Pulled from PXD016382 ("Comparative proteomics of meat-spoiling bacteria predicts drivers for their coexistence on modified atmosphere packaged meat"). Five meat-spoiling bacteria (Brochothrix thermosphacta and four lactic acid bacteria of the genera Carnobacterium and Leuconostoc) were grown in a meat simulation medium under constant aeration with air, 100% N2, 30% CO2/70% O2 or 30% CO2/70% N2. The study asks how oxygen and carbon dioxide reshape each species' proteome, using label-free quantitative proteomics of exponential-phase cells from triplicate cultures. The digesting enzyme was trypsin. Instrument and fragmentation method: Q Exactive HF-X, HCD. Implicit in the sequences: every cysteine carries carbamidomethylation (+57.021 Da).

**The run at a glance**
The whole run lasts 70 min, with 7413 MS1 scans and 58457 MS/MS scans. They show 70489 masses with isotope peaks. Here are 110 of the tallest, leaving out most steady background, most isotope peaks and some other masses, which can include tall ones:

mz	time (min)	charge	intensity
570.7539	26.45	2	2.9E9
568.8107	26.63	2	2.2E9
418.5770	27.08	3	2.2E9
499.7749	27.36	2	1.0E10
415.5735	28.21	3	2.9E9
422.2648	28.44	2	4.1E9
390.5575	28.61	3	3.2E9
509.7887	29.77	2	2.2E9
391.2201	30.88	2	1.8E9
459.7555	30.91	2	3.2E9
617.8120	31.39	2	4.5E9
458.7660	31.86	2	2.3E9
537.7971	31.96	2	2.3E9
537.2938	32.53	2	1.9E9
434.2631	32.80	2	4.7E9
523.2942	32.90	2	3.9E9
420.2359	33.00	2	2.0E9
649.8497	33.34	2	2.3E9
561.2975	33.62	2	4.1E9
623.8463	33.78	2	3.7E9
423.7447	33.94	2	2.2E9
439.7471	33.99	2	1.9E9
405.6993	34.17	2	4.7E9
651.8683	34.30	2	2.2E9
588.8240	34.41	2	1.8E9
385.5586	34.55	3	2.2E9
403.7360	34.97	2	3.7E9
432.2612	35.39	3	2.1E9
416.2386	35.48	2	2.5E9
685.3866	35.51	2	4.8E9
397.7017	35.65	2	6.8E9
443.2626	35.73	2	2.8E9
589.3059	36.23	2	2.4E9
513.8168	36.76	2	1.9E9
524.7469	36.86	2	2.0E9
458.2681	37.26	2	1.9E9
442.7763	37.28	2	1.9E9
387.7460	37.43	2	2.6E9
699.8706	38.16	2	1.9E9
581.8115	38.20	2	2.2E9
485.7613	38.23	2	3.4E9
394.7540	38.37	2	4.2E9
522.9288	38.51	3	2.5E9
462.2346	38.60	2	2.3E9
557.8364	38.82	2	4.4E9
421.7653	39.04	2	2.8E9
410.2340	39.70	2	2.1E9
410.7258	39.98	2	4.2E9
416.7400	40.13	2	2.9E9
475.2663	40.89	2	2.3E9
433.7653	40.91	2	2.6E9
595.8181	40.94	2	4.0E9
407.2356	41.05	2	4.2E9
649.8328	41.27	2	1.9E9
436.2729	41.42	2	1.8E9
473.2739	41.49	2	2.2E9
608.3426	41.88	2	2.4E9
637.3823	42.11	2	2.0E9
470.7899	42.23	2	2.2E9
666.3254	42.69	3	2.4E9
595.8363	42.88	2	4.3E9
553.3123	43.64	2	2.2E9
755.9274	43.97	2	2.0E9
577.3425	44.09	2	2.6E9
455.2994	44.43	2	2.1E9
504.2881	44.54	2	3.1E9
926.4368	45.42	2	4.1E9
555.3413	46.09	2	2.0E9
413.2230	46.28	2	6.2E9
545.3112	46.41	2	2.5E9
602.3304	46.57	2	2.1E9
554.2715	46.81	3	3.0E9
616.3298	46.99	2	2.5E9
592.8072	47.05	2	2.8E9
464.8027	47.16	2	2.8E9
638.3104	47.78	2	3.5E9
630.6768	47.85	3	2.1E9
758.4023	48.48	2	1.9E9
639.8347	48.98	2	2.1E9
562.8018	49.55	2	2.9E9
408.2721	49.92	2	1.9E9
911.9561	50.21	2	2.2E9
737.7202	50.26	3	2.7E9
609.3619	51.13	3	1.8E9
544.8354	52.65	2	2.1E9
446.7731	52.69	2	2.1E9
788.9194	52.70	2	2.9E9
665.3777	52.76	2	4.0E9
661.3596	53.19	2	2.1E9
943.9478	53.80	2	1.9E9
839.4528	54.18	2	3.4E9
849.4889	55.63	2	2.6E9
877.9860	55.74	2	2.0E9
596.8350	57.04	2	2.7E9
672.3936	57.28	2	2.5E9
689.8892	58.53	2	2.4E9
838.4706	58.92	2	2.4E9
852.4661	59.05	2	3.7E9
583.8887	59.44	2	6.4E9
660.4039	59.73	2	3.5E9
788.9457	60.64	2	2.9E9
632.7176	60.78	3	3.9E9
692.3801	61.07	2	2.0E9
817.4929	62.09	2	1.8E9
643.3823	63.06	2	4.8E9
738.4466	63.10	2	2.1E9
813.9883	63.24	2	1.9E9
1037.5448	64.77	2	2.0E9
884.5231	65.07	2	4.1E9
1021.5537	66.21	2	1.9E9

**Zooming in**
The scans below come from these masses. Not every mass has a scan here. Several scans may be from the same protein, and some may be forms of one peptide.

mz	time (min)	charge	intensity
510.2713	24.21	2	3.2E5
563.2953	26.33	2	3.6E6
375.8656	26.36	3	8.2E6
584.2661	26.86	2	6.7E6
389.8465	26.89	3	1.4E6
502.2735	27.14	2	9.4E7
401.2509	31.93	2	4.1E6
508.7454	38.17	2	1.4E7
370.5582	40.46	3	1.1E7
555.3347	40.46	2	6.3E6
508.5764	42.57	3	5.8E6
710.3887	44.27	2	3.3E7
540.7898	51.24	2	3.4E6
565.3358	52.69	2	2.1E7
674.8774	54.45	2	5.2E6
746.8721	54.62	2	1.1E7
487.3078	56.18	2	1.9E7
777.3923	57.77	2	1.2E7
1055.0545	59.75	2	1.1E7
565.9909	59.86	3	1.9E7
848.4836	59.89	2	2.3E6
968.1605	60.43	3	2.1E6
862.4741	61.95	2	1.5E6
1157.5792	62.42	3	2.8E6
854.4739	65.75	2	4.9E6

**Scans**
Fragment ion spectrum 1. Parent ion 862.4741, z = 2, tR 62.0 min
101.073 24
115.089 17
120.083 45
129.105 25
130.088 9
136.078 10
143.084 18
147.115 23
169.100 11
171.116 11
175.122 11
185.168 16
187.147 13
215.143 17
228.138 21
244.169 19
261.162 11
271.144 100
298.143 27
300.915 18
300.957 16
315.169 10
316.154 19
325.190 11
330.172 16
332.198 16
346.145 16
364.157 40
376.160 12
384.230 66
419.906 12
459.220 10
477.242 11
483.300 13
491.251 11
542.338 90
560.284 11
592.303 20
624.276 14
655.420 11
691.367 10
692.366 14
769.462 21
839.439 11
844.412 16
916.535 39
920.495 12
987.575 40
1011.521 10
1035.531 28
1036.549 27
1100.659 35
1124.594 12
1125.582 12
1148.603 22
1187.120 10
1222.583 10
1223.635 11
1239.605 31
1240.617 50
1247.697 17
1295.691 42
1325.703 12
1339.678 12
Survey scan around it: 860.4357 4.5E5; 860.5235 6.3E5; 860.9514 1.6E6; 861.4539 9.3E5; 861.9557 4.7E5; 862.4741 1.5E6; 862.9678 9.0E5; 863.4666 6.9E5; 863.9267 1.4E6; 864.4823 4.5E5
Matched peaks:
120.083	F immonium
129.105	y1-18
130.088	y1-17
147.115	y1
315.169	y3-17
325.190	int NLP
330.172	int TDL
332.198	y3
346.145	b3-18
364.157	b3
376.160	int DLM(+15.99)
477.242	b4
542.338	y5
624.276	b5
655.420	y6
769.462	y7
916.535	y8
987.575	y9
1100.659	y10
1247.697	y11
Sequence: FTDLM(+15.99)LAFNLPINAK
Est. probability: 0.99
Protein: ABC transporter ATP-binding protein (BTBSAS_40018, A0A1D2K9G5)

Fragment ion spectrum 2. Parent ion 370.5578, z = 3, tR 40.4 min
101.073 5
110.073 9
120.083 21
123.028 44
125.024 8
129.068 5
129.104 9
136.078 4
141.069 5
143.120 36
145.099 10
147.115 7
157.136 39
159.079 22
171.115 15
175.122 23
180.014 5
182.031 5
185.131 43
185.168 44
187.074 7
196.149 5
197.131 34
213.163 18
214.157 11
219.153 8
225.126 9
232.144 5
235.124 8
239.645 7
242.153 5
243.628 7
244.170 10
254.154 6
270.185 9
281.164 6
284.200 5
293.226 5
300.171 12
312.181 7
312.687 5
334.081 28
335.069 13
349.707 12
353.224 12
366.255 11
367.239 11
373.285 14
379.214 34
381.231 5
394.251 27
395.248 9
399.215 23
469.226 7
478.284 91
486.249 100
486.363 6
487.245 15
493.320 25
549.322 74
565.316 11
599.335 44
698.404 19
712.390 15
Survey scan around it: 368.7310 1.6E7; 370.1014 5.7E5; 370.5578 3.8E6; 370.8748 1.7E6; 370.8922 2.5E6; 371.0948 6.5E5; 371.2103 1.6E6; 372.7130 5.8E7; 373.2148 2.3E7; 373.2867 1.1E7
Matched peaks:
101.073	a1
110.073	H immonium
175.122	y1
214.157	a2
225.126	b2-17
242.153	b2
243.628	y4(2+)
270.185	int GIV
281.164	b3-18
284.200	int LGI
300.171	y5(2+)
312.181	y2
349.707	y6(2+)
394.251	b4-18
399.215	y3
469.226	y4-17
486.249	y4
493.320	b5-18
599.335	y5
698.404	y6
Sequence: QLGIVLSSHR
Est. probability: 0.99
Protein: ABC transporter ATP-binding protein (BTBSAS_40018, A0A1D2K9G5)

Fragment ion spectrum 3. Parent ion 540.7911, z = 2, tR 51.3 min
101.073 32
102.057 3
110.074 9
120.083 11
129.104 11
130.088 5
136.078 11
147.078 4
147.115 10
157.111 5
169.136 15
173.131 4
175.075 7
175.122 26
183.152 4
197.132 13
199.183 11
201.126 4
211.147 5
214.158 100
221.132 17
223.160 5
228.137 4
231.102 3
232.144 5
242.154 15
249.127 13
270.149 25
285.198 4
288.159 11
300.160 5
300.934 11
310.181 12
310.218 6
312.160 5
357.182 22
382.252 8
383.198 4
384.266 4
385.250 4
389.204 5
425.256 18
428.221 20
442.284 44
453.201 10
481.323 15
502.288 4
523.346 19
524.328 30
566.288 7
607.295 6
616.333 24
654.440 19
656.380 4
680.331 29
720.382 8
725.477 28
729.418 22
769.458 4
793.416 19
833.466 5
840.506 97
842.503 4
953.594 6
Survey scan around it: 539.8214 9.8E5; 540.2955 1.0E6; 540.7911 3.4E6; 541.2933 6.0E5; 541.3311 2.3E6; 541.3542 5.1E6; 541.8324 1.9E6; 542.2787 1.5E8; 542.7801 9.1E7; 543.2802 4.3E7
Matched peaks:
147.078	a2
157.111	y1-18
175.075	b2
175.122	y1
270.149	b3-18
288.159	b3
389.204	y3-64
453.201	y3
502.288	y4-64
566.288	y4
616.333	y5-64
680.331	y5
729.418	y6-64
793.416	y6
842.503	y7-64
Sequence: SSIINLMM(+15.99)R
Est. probability: 0.50
Could also be: SSIINLM(+15.99)MR (confidence 0.45)
These differ only in where the modification sits.
Protein: ABC transporter ATP-binding protein (exp, A0A1D2LNV4)

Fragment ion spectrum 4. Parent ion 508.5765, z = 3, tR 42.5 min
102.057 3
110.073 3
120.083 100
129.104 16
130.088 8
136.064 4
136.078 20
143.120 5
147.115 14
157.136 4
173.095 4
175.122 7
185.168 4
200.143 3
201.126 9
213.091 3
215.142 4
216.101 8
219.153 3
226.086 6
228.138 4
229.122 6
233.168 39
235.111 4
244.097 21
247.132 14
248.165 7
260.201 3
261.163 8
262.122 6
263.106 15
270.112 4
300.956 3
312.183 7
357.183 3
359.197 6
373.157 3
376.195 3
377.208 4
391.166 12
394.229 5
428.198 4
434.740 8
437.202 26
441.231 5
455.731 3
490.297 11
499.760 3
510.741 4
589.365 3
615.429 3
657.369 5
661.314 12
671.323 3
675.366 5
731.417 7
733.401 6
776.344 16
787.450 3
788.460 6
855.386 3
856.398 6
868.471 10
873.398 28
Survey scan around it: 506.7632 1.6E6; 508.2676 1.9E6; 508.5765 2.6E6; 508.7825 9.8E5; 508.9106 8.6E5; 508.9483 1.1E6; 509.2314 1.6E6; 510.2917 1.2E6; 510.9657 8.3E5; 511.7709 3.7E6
Matched peaks:
102.057	E immonium
110.073	H immonium
120.083	F immonium
136.078	Y immonium
175.122	y1
200.143	int IN-28
213.091	int PN(+0.98)
216.101	int NE-28
226.086	int NE-18
228.138	int IN
233.168	a2
244.097	int NE
261.163	b2
270.112	int PN(+0.98)G
312.183	y2
357.183	int INE
373.157	int NEF-18
391.166	int NEF
428.198	y7-18(2+)
437.202	y7(2+)
441.231	y3
510.741	y8(2+)
661.314	y5
776.344	y6
855.386	y7-18
873.398	y7
Sequence: FINEFPN(+0.98)GYEHR
Est. probability: 0.99
Protein: ABC transporter ATP-binding protein (exp, A0A1D2LNV4)

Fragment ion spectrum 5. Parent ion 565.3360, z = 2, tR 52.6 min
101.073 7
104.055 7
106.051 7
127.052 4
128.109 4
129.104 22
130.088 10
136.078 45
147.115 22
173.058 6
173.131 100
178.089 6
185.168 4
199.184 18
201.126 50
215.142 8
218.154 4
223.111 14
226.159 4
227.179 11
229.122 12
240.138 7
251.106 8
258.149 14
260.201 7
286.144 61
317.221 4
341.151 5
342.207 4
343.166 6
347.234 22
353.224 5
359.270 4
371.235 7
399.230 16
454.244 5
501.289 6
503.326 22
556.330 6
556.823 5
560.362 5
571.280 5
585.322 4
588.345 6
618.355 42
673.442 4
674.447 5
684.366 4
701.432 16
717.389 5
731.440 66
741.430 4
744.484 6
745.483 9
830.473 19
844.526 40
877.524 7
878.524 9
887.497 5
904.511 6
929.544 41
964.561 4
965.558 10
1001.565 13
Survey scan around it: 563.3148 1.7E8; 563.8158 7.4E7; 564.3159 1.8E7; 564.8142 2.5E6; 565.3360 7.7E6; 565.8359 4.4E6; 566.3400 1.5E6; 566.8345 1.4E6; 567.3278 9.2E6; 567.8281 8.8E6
Matched peaks:
129.104	y1-18
130.088	y1-17
147.115	y1
173.058	b2
258.149	a3
260.201	y2
286.144	b3
342.207	int DIL
347.234	y3
371.235	a4
399.230	b4
503.326	y5
556.330	p-18(2+)
556.823	p-17(2+)
618.355	y6
684.366	b7
731.440	y7
844.526	y8
Sequence: GDILIDGVSIK
Est. probability: 0.99
Protein: ABC transporter ATP-binding protein (exp, A0A1D2LNV4)

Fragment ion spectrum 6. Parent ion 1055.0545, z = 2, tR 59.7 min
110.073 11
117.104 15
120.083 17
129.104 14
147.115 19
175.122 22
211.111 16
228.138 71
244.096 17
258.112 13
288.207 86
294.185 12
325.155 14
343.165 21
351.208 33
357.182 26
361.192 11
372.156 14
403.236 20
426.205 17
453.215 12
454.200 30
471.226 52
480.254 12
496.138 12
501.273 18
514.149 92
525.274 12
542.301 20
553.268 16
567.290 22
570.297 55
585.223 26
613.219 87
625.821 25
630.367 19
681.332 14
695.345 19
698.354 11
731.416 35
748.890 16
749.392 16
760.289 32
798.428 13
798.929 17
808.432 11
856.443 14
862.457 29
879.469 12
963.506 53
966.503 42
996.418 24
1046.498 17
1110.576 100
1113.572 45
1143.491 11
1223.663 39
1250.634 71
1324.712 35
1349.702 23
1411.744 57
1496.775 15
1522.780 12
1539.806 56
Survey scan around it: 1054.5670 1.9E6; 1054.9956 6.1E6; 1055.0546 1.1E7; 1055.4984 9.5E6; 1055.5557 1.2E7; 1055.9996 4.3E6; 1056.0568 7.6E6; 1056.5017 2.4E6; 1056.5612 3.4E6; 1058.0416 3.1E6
Matched peaks:
120.083	F immonium
175.122	y1
211.111	b2-17
228.138	b2
244.096	int EN
258.112	int QE
288.207	y2
325.155	int ENV-18
343.165	int ENV
357.182	b3
372.156	int QEN
403.236	y3
453.215	b4-18
454.200	b4-17
471.226	b4
542.301	a5
553.268	b5-17
570.297	b5
630.367	y5
681.332	b6-17
698.354	b6
731.416	y6
862.457	y7
963.506	y8
1110.576	y9
1223.663	y10
1324.712	y11
1411.744	y12
1522.780	y13-17
1539.806	y13
Sequence: VQENVQSTIFTMTNLDIR
Est. probability: 0.99
Protein: Asp23/Gls24 family envelope stress response protein (BTBSAS_100034, A0A1D2KQA6)

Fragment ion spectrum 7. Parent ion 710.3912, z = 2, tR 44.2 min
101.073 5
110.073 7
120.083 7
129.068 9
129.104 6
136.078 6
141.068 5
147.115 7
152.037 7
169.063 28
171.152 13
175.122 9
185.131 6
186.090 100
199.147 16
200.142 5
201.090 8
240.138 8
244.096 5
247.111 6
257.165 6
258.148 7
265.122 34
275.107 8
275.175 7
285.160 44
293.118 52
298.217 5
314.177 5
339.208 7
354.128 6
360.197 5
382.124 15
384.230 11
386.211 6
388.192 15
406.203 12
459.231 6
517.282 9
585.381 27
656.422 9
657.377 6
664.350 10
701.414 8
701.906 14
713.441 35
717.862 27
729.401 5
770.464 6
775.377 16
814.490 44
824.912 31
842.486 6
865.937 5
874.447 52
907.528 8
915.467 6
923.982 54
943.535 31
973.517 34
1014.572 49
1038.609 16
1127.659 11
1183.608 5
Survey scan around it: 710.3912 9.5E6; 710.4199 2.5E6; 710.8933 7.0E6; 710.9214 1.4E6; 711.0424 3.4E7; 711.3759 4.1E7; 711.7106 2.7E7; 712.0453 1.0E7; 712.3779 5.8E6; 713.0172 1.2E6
Matched peaks:
136.078	Y immonium
175.122	y1
257.165	y2-17
265.122	a2
275.107	b2-18
293.118	b2
314.177	int IAE
339.208	int GAPI
388.192	b3-18
406.203	b3
459.231	b4-18
585.381	y5
656.422	y6
713.441	y7
814.490	y8
943.535	y9
1014.572	y10
1127.659	y11
Sequence: EYIAETGAPITVR
Est. probability: 0.99
Protein: p-aminobenzoyl-glutamate hydrolase subunit B (abgB, A0A2X0QIE0)
Probable co-eluting peptide: GQVVVVDGERDEALFNQQK (3+, m/z 711.04): y1 147.115, b2 186.090, y2 275.175, b3 285.160, b4 384.230, y4 517.282, y5 664.350

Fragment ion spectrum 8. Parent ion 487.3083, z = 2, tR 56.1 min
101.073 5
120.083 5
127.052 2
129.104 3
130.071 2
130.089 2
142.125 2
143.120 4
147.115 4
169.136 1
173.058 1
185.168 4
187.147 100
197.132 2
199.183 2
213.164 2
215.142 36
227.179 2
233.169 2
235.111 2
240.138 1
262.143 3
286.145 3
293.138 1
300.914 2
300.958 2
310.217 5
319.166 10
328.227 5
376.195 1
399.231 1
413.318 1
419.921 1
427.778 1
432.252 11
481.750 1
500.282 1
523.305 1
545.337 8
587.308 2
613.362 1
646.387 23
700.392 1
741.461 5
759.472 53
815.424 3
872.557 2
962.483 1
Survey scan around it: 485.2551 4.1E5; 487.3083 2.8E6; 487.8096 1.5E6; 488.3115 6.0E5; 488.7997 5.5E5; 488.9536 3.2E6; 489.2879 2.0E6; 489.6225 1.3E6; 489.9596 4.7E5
Matched peaks:
129.104	y1-18
130.089	y1-17
147.115	y1
173.058	int GD
187.147	a2
197.132	b2-18
199.183	int LL-28
215.142	b2
227.179	int LL
262.143	y2
286.145	int LGD
310.217	b3-18
319.166	y3
328.227	b3
399.231	int LLGD
427.778	y8-18(2+)
432.252	y4
545.337	y5
646.387	y6
741.461	y7-18
759.472	y7
872.557	y8
Sequence: TLLTLLGDK
Est. probability: 0.99
Protein: p-aminobenzoyl-glutamate hydrolase subunit B (abgB, A0A2X0QIE0)

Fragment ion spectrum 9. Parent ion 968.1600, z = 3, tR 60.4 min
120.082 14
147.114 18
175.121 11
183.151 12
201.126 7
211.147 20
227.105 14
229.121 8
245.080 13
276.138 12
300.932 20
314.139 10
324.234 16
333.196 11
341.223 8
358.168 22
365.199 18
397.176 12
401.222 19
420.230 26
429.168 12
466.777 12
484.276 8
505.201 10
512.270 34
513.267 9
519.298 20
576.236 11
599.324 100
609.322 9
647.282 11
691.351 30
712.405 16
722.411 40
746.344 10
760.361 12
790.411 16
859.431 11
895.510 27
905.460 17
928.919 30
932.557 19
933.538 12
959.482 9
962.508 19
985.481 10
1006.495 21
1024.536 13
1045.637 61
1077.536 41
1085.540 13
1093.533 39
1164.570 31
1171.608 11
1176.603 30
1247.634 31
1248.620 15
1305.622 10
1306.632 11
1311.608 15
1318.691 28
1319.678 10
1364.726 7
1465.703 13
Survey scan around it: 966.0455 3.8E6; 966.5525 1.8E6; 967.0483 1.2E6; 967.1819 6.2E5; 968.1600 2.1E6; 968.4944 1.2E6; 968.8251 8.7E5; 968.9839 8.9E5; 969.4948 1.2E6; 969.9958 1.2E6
Matched peaks:
120.082	F immonium
147.114	y1
314.139	int PES
324.234	int IPL
333.196	y2
365.199	b3
420.230	y3
466.777	b8(2+)
484.276	a4
512.270	b4
519.298	y4
609.322	b5
691.351	y6
722.411	b6
790.411	y7
905.460	y8
928.919	y17(2+)
932.557	b8
1006.495	y9
1045.637	b9
1093.533	y10
1164.570	y11
1311.608	y12
Sequence: INHFPIPLLPESTMM(+15.99)ASTDVGDVSWK isolated at M+1
Est. probability: 0.95
Protein: p-aminobenzoyl-glutamate hydrolase subunit B (abgB, A0A2X0QIE0)

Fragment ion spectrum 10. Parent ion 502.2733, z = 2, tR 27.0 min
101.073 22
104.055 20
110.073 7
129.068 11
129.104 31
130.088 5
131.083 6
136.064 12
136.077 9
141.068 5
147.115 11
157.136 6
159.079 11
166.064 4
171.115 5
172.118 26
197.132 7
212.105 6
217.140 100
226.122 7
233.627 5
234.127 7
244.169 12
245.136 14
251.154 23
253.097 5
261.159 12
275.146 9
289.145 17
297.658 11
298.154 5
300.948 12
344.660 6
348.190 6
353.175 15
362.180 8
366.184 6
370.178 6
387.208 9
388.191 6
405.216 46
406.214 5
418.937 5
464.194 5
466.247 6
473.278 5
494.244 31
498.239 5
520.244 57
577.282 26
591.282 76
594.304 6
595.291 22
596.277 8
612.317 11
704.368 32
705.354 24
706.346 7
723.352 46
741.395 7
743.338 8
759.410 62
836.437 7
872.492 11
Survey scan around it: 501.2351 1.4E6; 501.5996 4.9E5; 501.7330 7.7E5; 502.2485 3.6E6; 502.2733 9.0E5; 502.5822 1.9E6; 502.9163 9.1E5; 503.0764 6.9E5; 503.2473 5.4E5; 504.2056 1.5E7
Matched peaks:
101.073	Q immonium
104.055	M immonium
129.104	y1-18
130.088	y1-17
147.115	y1
217.140	a2
244.169	y2
245.136	b2
473.278	y4
741.395	y7-18
759.410	y7
872.492	y8
Sequence: MIGTQTQPK
Est. probability: 0.99
Protein: Asp23/Gls24 family envelope stress response protein (BTBSAS_100034, A0A1D2KQA6)

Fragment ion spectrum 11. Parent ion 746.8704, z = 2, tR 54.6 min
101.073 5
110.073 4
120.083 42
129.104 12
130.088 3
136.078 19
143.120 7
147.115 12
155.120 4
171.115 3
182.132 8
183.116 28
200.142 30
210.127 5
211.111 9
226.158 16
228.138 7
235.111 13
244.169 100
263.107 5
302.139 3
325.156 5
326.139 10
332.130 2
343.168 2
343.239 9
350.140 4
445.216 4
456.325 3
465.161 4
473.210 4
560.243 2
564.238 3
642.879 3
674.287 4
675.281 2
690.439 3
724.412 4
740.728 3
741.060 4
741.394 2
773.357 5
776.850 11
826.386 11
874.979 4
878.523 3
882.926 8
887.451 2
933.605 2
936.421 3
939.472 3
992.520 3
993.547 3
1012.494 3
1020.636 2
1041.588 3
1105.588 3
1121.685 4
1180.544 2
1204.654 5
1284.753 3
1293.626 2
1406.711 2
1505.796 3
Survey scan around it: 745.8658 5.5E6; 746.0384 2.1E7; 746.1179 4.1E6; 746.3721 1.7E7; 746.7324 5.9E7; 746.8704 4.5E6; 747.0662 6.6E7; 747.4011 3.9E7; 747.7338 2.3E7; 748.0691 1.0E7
Matched peaks:
120.083	F immonium
130.088	y1-17
136.078	Y immonium
143.120	a2
147.115	y1
171.115	b2
1012.494	y8
Sequence: GIYFSMYELQNK
Est. probability: 0.90
Protein: ABC transporter ATP-binding protein (exp, A0A1D2LNV4)

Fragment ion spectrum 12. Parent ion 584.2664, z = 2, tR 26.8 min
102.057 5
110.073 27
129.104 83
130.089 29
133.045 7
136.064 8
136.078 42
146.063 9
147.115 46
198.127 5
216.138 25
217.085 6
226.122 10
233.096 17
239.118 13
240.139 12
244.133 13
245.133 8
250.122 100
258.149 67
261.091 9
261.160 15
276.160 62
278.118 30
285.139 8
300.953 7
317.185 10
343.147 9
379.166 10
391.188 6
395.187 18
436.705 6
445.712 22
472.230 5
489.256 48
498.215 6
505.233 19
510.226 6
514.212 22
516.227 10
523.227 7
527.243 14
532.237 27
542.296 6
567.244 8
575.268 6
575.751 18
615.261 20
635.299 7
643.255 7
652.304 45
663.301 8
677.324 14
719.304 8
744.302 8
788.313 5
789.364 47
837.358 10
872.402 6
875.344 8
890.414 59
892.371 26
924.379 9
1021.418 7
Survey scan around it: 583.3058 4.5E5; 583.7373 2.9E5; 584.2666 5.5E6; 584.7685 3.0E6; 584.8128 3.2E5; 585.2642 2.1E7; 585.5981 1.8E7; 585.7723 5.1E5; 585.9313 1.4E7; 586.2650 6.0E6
Matched peaks:
102.057	E immonium
110.073	H immonium
129.104	y1-18
130.089	y1-17
136.078	Y immonium
147.115	y1
239.118	int TH
250.122	a2
258.149	y2-18
261.091	b2-17
276.160	y2
278.118	b2
285.139	int HF
379.166	b3
391.188	y3
395.187	y6(2+)
436.705	y7-18(2+)
445.712	y7(2+)
498.215	b4-18
505.233	y4
514.212	int HFND
516.227	b4
527.243	y8(2+)
575.751	p-17(2+)
635.299	a5
652.304	y5
663.301	b5
789.364	y6
872.402	y7-18
875.344	b7-17
890.414	y7
892.371	b7
1021.418	b8
Sequence: NYTHFNDEK
Est. probability: 0.99
Protein: ABC transporter ATP-binding protein (BTBSAS_40018, A0A1D2K9G5)
Probable co-eluting peptide: SKTPQCQSCGMPMNK (3+, m/z 585.26): b2 216.138, y2 261.160, b3 317.185, y4 489.256, y6 677.324, y7 837.358

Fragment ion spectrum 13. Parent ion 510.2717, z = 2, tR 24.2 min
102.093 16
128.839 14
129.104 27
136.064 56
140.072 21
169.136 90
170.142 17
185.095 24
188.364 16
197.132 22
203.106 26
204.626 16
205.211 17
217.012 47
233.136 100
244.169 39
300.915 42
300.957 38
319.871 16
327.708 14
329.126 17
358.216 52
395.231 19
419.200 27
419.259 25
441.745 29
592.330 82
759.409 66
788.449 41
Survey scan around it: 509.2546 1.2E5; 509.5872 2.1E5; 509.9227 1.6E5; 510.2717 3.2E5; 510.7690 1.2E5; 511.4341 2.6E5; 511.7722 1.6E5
Matched peaks:
233.136	a2
244.169	y2
419.200	b4
759.409	y7
Sequence: M(+15.99)IGTQTQPK
Est. probability: 0.90
Protein: Asp23/Gls24 family envelope stress response protein (BTBSAS_100034, A0A1D2KQA6)

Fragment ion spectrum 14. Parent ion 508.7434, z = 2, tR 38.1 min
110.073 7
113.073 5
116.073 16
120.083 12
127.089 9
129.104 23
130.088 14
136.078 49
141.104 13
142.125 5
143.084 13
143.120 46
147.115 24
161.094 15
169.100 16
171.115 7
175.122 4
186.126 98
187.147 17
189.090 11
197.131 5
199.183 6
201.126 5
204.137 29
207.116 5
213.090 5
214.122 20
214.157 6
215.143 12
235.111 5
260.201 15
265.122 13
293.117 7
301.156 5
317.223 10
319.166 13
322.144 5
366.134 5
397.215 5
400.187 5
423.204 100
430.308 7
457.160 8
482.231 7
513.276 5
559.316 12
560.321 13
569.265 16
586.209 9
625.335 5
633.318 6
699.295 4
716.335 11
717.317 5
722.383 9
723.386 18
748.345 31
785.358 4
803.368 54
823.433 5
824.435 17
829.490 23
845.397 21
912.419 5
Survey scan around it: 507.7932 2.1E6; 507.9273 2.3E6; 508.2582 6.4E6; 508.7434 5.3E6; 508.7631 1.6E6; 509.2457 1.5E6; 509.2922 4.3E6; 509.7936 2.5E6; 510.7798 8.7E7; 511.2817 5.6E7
Matched peaks:
120.083	F immonium
129.104	y1-18
130.088	y1-17
136.078	Y immonium
147.115	y1
186.126	a2
204.137	y2
214.122	b2
301.156	b3
319.166	y3
322.144	int SFS
366.134	int SYD
482.231	y4
569.265	y5
716.335	y6
785.358	y7-18
803.368	y7
Sequence: NVSFSYDGK
Est. probability: 0.99
Protein: ABC transporter ATP-binding protein (exp, A0A1D2LNV4)

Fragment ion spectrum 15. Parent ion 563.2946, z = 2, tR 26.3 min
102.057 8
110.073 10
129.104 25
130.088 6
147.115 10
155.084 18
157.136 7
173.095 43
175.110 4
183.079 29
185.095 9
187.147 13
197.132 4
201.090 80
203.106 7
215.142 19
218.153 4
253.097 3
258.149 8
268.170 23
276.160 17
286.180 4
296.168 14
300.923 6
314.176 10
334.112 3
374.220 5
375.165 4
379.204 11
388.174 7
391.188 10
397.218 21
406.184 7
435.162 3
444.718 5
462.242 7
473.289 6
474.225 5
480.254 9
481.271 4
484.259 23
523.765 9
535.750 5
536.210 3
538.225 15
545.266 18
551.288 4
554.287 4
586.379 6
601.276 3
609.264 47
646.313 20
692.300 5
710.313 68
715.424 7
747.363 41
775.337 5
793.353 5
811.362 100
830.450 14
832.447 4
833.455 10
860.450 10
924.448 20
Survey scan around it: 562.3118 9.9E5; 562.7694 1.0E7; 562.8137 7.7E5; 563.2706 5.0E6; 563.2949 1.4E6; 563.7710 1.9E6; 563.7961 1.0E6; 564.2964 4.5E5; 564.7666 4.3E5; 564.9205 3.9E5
Matched peaks:
102.057	E immonium
110.073	H immonium
374.220	y3
473.289	y4
484.259	y8(2+)
554.287	p-18(2+)
586.379	y5
715.424	y6
830.450	y7
Sequence: GTHDELVAQR
Est. probability: 0.90
Protein: ABC transporter ATP-binding protein (exp, A0A1D2LNV4)
Probable co-eluting peptide: EAITTAM(+15.99)DEK (2+, m/z 562.77): y1 147.115, b2 201.090, y2 276.160, b3 314.176, y3 391.188, y4 538.225, y5 609.264, y6 710.313, y7 811.362, y8 924.448

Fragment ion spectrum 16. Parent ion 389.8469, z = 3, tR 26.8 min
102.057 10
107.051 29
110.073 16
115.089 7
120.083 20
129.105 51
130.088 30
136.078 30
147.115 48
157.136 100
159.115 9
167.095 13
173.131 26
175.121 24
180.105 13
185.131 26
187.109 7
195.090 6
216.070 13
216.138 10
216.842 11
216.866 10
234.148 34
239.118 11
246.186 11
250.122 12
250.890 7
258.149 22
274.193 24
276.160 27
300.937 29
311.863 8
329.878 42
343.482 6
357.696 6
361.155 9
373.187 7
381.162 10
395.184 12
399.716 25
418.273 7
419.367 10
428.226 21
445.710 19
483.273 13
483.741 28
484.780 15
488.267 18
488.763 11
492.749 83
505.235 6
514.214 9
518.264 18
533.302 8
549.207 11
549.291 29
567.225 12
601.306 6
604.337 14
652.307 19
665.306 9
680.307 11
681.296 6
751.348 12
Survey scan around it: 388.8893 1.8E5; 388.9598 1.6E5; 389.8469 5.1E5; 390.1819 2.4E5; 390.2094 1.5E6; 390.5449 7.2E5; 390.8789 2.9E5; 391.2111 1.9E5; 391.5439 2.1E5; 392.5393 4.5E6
The same neutral mass as scan 12, at another charge and at about the same time. Shared peaks include that scan's y1, y2, y4, y5, y6(2+) and y7(2+).
Matched peaks:
102.057	E immonium
110.073	H immonium
120.083	F immonium
129.105	y1-18
130.088	y1-17
136.078	Y immonium
147.115	y1
250.122	a2
258.149	y2-18
276.160	y2
361.155	b3-18
395.184	y6(2+)
445.710	y7(2+)
505.235	y4
514.214	int HFND
652.307	y5
Sequence: NYTHFNDEK
Est. probability: 0.99
Protein: ABC transporter ATP-binding protein (BTBSAS_40018, A0A1D2K9G5)

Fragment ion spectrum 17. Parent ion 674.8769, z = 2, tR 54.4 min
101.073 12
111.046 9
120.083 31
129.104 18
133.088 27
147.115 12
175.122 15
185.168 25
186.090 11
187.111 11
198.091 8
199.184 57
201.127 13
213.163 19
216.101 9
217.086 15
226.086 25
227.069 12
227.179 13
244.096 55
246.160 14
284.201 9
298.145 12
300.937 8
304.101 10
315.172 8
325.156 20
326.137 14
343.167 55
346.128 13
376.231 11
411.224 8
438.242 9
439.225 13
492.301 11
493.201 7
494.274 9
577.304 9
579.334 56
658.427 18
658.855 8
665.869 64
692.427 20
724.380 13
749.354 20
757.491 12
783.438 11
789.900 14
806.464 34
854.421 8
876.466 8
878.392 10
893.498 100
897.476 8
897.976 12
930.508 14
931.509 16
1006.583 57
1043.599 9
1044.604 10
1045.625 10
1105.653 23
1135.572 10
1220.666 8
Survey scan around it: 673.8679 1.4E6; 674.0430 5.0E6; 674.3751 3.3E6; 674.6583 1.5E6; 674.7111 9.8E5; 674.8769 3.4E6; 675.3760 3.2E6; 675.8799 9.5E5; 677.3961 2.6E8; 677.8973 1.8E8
Matched peaks:
101.073	a1
120.083	F immonium
175.122	y1
185.168	int VL-28
201.127	int LS
213.163	int VL
216.101	a2
226.086	b2-18
227.069	b2-17
244.096	b2
246.160	y2
315.172	a3
325.156	b3-18
326.137	b3-17
343.167	b3
438.242	b4-18
439.225	b4-17
492.301	y4
579.334	y5
665.869	p-18(2+)
806.464	y7
876.466	y8-17
893.498	y8
1006.583	y9
1105.653	y10
Sequence: QDVLSNISFVAR
Est. probability: 0.99
Protein: ABC transporter ATP-binding protein (exp, A0A1D2LNV4)

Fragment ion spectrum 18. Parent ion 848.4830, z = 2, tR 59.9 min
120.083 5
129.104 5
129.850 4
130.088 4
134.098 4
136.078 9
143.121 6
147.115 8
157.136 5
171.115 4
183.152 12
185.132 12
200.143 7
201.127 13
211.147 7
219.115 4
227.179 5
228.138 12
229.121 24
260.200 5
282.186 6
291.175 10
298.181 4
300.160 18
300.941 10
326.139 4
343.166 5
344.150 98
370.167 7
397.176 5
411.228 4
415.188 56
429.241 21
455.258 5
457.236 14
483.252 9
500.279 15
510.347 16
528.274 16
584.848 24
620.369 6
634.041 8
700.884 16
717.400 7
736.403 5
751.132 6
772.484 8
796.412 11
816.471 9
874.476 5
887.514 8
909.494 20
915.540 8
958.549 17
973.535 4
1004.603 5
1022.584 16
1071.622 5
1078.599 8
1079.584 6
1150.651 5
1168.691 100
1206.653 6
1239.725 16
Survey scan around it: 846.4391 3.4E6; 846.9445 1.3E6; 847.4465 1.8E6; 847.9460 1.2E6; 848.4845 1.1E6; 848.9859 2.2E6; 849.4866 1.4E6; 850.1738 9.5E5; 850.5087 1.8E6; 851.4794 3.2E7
Matched peaks:
129.104	y1-18
130.088	y1-17
136.078	Y immonium
147.115	y1
157.136	int LA-28
183.152	int PI-28
185.132	int LA
201.127	a2
211.147	int PI
227.179	int LI
229.121	b2
260.200	y2
282.186	int LAP
300.160	int DLA
326.139	b3-18
344.150	b3
415.188	int DDLA
429.241	a4
457.236	b4
500.279	a5
510.347	y4
528.274	b5
584.848	y10(2+)
620.369	y11(2+)
772.484	y6
887.514	y7
958.549	y8
1168.691	y10
1239.725	y11
Sequence: LDDLAPIADYVHLIK
Est. probability: 0.99
Protein: ABC transporter ATP-binding protein (BTBSAS_40018, A0A1D2K9G5)

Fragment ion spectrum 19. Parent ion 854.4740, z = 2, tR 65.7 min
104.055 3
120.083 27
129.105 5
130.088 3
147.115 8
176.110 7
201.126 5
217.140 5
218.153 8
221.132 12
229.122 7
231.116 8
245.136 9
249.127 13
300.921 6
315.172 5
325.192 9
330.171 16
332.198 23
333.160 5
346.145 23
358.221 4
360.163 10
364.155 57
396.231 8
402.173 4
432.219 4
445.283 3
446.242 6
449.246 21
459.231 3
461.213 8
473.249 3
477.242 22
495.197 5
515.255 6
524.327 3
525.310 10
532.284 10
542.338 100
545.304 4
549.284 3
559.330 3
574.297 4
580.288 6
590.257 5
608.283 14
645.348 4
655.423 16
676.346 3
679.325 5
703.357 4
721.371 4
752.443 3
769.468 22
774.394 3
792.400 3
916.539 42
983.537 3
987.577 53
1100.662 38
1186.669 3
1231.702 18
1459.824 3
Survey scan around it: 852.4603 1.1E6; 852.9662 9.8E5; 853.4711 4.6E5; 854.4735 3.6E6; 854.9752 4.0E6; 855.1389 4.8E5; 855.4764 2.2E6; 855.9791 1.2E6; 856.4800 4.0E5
Against scan 1, the neutral mass is about 16.00 Da lighter. Shared peaks include scan 1's y1, y3, y5, y6, y7, y8, y9 and y10. Shifted by that mass: scan 1's b5 to 608.283, y11 to 1231.702.
Matched peaks:
104.055	M immonium
120.083	F immonium
129.105	y1-18
130.088	y1-17
147.115	y1
201.126	y2-17
217.140	int LM-28
218.153	y2
221.132	a2
229.122	int DL
231.116	b2-18
245.136	int LM
249.127	b2
315.172	y3-17
325.192	int NLP
330.171	int TDL
332.198	y3
333.160	int AFN
346.145	b3-18
358.221	int LML
360.163	int DLM
364.155	b3
396.231	int PINA
445.283	y4
449.246	a4
459.231	b4-18
461.213	int TDLM
473.249	int DLML
477.242	b4
525.310	y5-17
542.338	y5
580.288	a5
608.283	b5
655.423	y6
703.357	b6-18
721.371	b6
752.443	y7-17
769.468	y7
774.394	b7-18
792.400	b7
916.539	y8
987.577	y9
1100.662	y10
1231.702	y11
1459.824	y13
Sequence: FTDLMLAFNLPINAK
Est. probability: 0.99
Protein: ABC transporter ATP-binding protein (BTBSAS_40018, A0A1D2K9G5)

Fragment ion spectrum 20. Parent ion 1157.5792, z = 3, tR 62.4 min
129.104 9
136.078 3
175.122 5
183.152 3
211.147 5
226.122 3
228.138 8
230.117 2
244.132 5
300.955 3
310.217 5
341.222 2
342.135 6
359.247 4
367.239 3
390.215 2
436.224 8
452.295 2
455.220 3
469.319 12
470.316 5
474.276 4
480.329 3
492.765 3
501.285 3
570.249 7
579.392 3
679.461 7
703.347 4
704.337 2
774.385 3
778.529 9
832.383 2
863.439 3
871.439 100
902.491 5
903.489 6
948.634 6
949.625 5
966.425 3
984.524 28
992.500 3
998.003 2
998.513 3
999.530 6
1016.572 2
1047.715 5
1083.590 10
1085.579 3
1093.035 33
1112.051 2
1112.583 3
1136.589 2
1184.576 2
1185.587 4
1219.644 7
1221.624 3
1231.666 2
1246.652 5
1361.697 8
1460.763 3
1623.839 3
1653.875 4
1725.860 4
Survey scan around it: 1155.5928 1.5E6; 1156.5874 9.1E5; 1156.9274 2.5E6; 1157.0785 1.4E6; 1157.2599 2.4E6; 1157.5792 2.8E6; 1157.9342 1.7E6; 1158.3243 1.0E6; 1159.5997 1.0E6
Matched peaks: nothing assigned
Sequence: no confident match

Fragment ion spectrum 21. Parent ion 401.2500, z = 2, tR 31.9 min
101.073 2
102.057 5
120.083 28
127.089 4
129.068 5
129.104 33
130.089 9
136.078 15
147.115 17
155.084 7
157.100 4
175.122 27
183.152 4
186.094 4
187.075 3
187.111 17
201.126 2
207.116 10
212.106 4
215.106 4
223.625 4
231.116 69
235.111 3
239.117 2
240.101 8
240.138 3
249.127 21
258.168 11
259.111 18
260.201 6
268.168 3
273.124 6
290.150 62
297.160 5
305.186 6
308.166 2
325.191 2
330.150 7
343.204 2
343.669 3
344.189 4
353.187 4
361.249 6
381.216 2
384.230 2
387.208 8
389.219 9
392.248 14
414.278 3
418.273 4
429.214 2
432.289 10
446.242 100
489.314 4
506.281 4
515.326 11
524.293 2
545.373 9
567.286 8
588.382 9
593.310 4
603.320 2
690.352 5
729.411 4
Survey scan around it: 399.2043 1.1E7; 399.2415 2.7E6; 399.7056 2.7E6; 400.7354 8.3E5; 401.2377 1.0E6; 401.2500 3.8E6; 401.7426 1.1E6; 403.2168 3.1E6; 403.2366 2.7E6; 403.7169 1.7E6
Matched peaks:
101.073	a1
129.104	y1-18
130.089	y1-17
147.115	y1
239.117	b2-18
240.101	b2-17
260.201	y2
353.187	b3-17
361.249	y3
392.248	p-18(2+)
414.278	y4-18
432.289	y4
524.293	b5-18
545.373	y5
Sequence: QQLATLK
Est. probability: 0.90
Protein: ABC transporter ATP-binding protein (exp, A0A1D2LNV4)

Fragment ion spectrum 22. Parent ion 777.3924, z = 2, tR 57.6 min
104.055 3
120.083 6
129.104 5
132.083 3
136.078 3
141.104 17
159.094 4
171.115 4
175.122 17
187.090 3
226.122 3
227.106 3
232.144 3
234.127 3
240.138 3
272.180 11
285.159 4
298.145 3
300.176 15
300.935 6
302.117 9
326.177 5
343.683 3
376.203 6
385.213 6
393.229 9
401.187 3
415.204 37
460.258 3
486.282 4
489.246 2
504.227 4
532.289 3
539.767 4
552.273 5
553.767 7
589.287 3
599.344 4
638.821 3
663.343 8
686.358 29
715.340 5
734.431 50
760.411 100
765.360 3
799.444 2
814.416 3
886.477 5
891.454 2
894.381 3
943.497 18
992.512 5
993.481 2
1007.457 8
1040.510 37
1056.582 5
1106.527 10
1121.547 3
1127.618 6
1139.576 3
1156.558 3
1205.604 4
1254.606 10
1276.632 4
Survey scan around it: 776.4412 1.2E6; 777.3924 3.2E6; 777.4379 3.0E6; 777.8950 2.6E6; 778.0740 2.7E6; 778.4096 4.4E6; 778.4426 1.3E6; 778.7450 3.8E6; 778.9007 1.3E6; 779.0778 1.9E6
Matched peaks:
120.083	F immonium
129.104	y1-18
136.078	Y immonium
159.094	W immonium
272.180	a2
300.176	b2
326.177	int VPE
401.187	int WDV
415.204	b3
552.273	y4
715.340	y5
765.360	int PEVYFE
814.416	y6
1040.510	y8
1139.576	y9
1254.606	y10
Sequence: IWDVPEVYFEEK
Est. probability: 0.90
Protein: p-aminobenzoyl-glutamate hydrolase subunit B (abgB, A0A2X0QIE0)
Probable co-eluting peptide: INSHYFMNVVAIGSIPEAVDR (3+, m/z 778.08): y1 175.122, y4 460.258, y6 686.358, y7 799.444, y8 886.477, y9 943.497, b8 1007.457, y10 1056.582, b9 1106.527, y11 1127.618, b11 1276.632

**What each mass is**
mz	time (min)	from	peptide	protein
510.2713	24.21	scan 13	M(+15.99)IGTQTQPK	Asp23/Gls24 family envelope stress response protein (A0A1D2KQA6)
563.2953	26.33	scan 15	GTHDELVAQR	exp
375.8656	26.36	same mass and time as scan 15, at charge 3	GTHDELVAQR	exp
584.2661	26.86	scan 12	NYTHFNDEK	ABC transporter ATP-binding protein (A0A1D2K9G5)
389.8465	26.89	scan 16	NYTHFNDEK	ABC transporter ATP-binding protein (A0A1D2K9G5)
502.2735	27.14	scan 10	MIGTQTQPK	Asp23/Gls24 family envelope stress response protein (A0A1D2KQA6)
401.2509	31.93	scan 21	QQLATLK	exp
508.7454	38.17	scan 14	NVSFSYDGK	exp
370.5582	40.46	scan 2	QLGIVLSSHR	ABC transporter ATP-binding protein (A0A1D2K9G5)
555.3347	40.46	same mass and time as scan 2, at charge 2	QLGIVLSSHR	ABC transporter ATP-binding protein (A0A1D2K9G5)
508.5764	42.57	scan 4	FINEFPN(+0.98)GYEHR	exp
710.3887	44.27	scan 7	EYIAETGAPITVR	abgB
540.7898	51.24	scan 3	SSIINLMM(+15.99)R (site uncertain)	exp
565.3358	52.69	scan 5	GDILIDGVSIK	exp
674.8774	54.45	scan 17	QDVLSNISFVAR	exp
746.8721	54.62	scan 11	GIYFSMYELQNK	exp
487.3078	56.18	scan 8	TLLTLLGDK	abgB
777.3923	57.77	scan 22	IWDVPEVYFEEK	abgB
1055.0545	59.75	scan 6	VQENVQSTIFTMTNLDIR	Asp23/Gls24 family envelope stress response protein (A0A1D2KQA6)
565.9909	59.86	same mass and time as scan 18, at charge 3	LDDLAPIADYVHLIK	ABC transporter ATP-binding protein (A0A1D2K9G5)
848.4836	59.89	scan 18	LDDLAPIADYVHLIK	ABC transporter ATP-binding protein (A0A1D2K9G5)
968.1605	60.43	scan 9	INHFPIPLLPESTMM(+15.99)ASTDVGDVSWK isolated at M+1	abgB
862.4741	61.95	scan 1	FTDLM(+15.99)LAFNLPINAK	ABC transporter ATP-binding protein (A0A1D2K9G5)
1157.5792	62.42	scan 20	unknown	-
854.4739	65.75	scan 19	FTDLMLAFNLPINAK	ABC transporter ATP-binding protein (A0A1D2K9G5)

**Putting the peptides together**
- Scans 1, 2, 12, 16, 18 and 19: 4 peptides of ABC transporter ATP-binding protein (BTBSAS_40018, A0A1D2K9G5). These scans cover residues 99-122 and 176-200 of its 290 residues.
- Scans 3, 4, 5, 11, 14, 15, 17 and 21: 8 peptides of ABC transporter ATP-binding protein (exp, A0A1D2LNV4). These scans cover residues 11-17, 354-374, 390-398, 405-415, 468-479 and 566-587 of its 593 residues.
- Scans 6, 10 and 13: 2 peptides of Asp23/Gls24 family envelope stress response protein (BTBSAS_100034, A0A1D2KQA6). These scans cover residues 1-9 and 89-106 of its 124 residues.
- Scans 7, 8, 9 and 22: 4 peptides of p-aminobenzoyl-glutamate hydrolase subunit B (abgB, A0A2X0QIE0). These scans cover residues 22-33, 123-135, 348-356 and 358-383 of its 465 residues.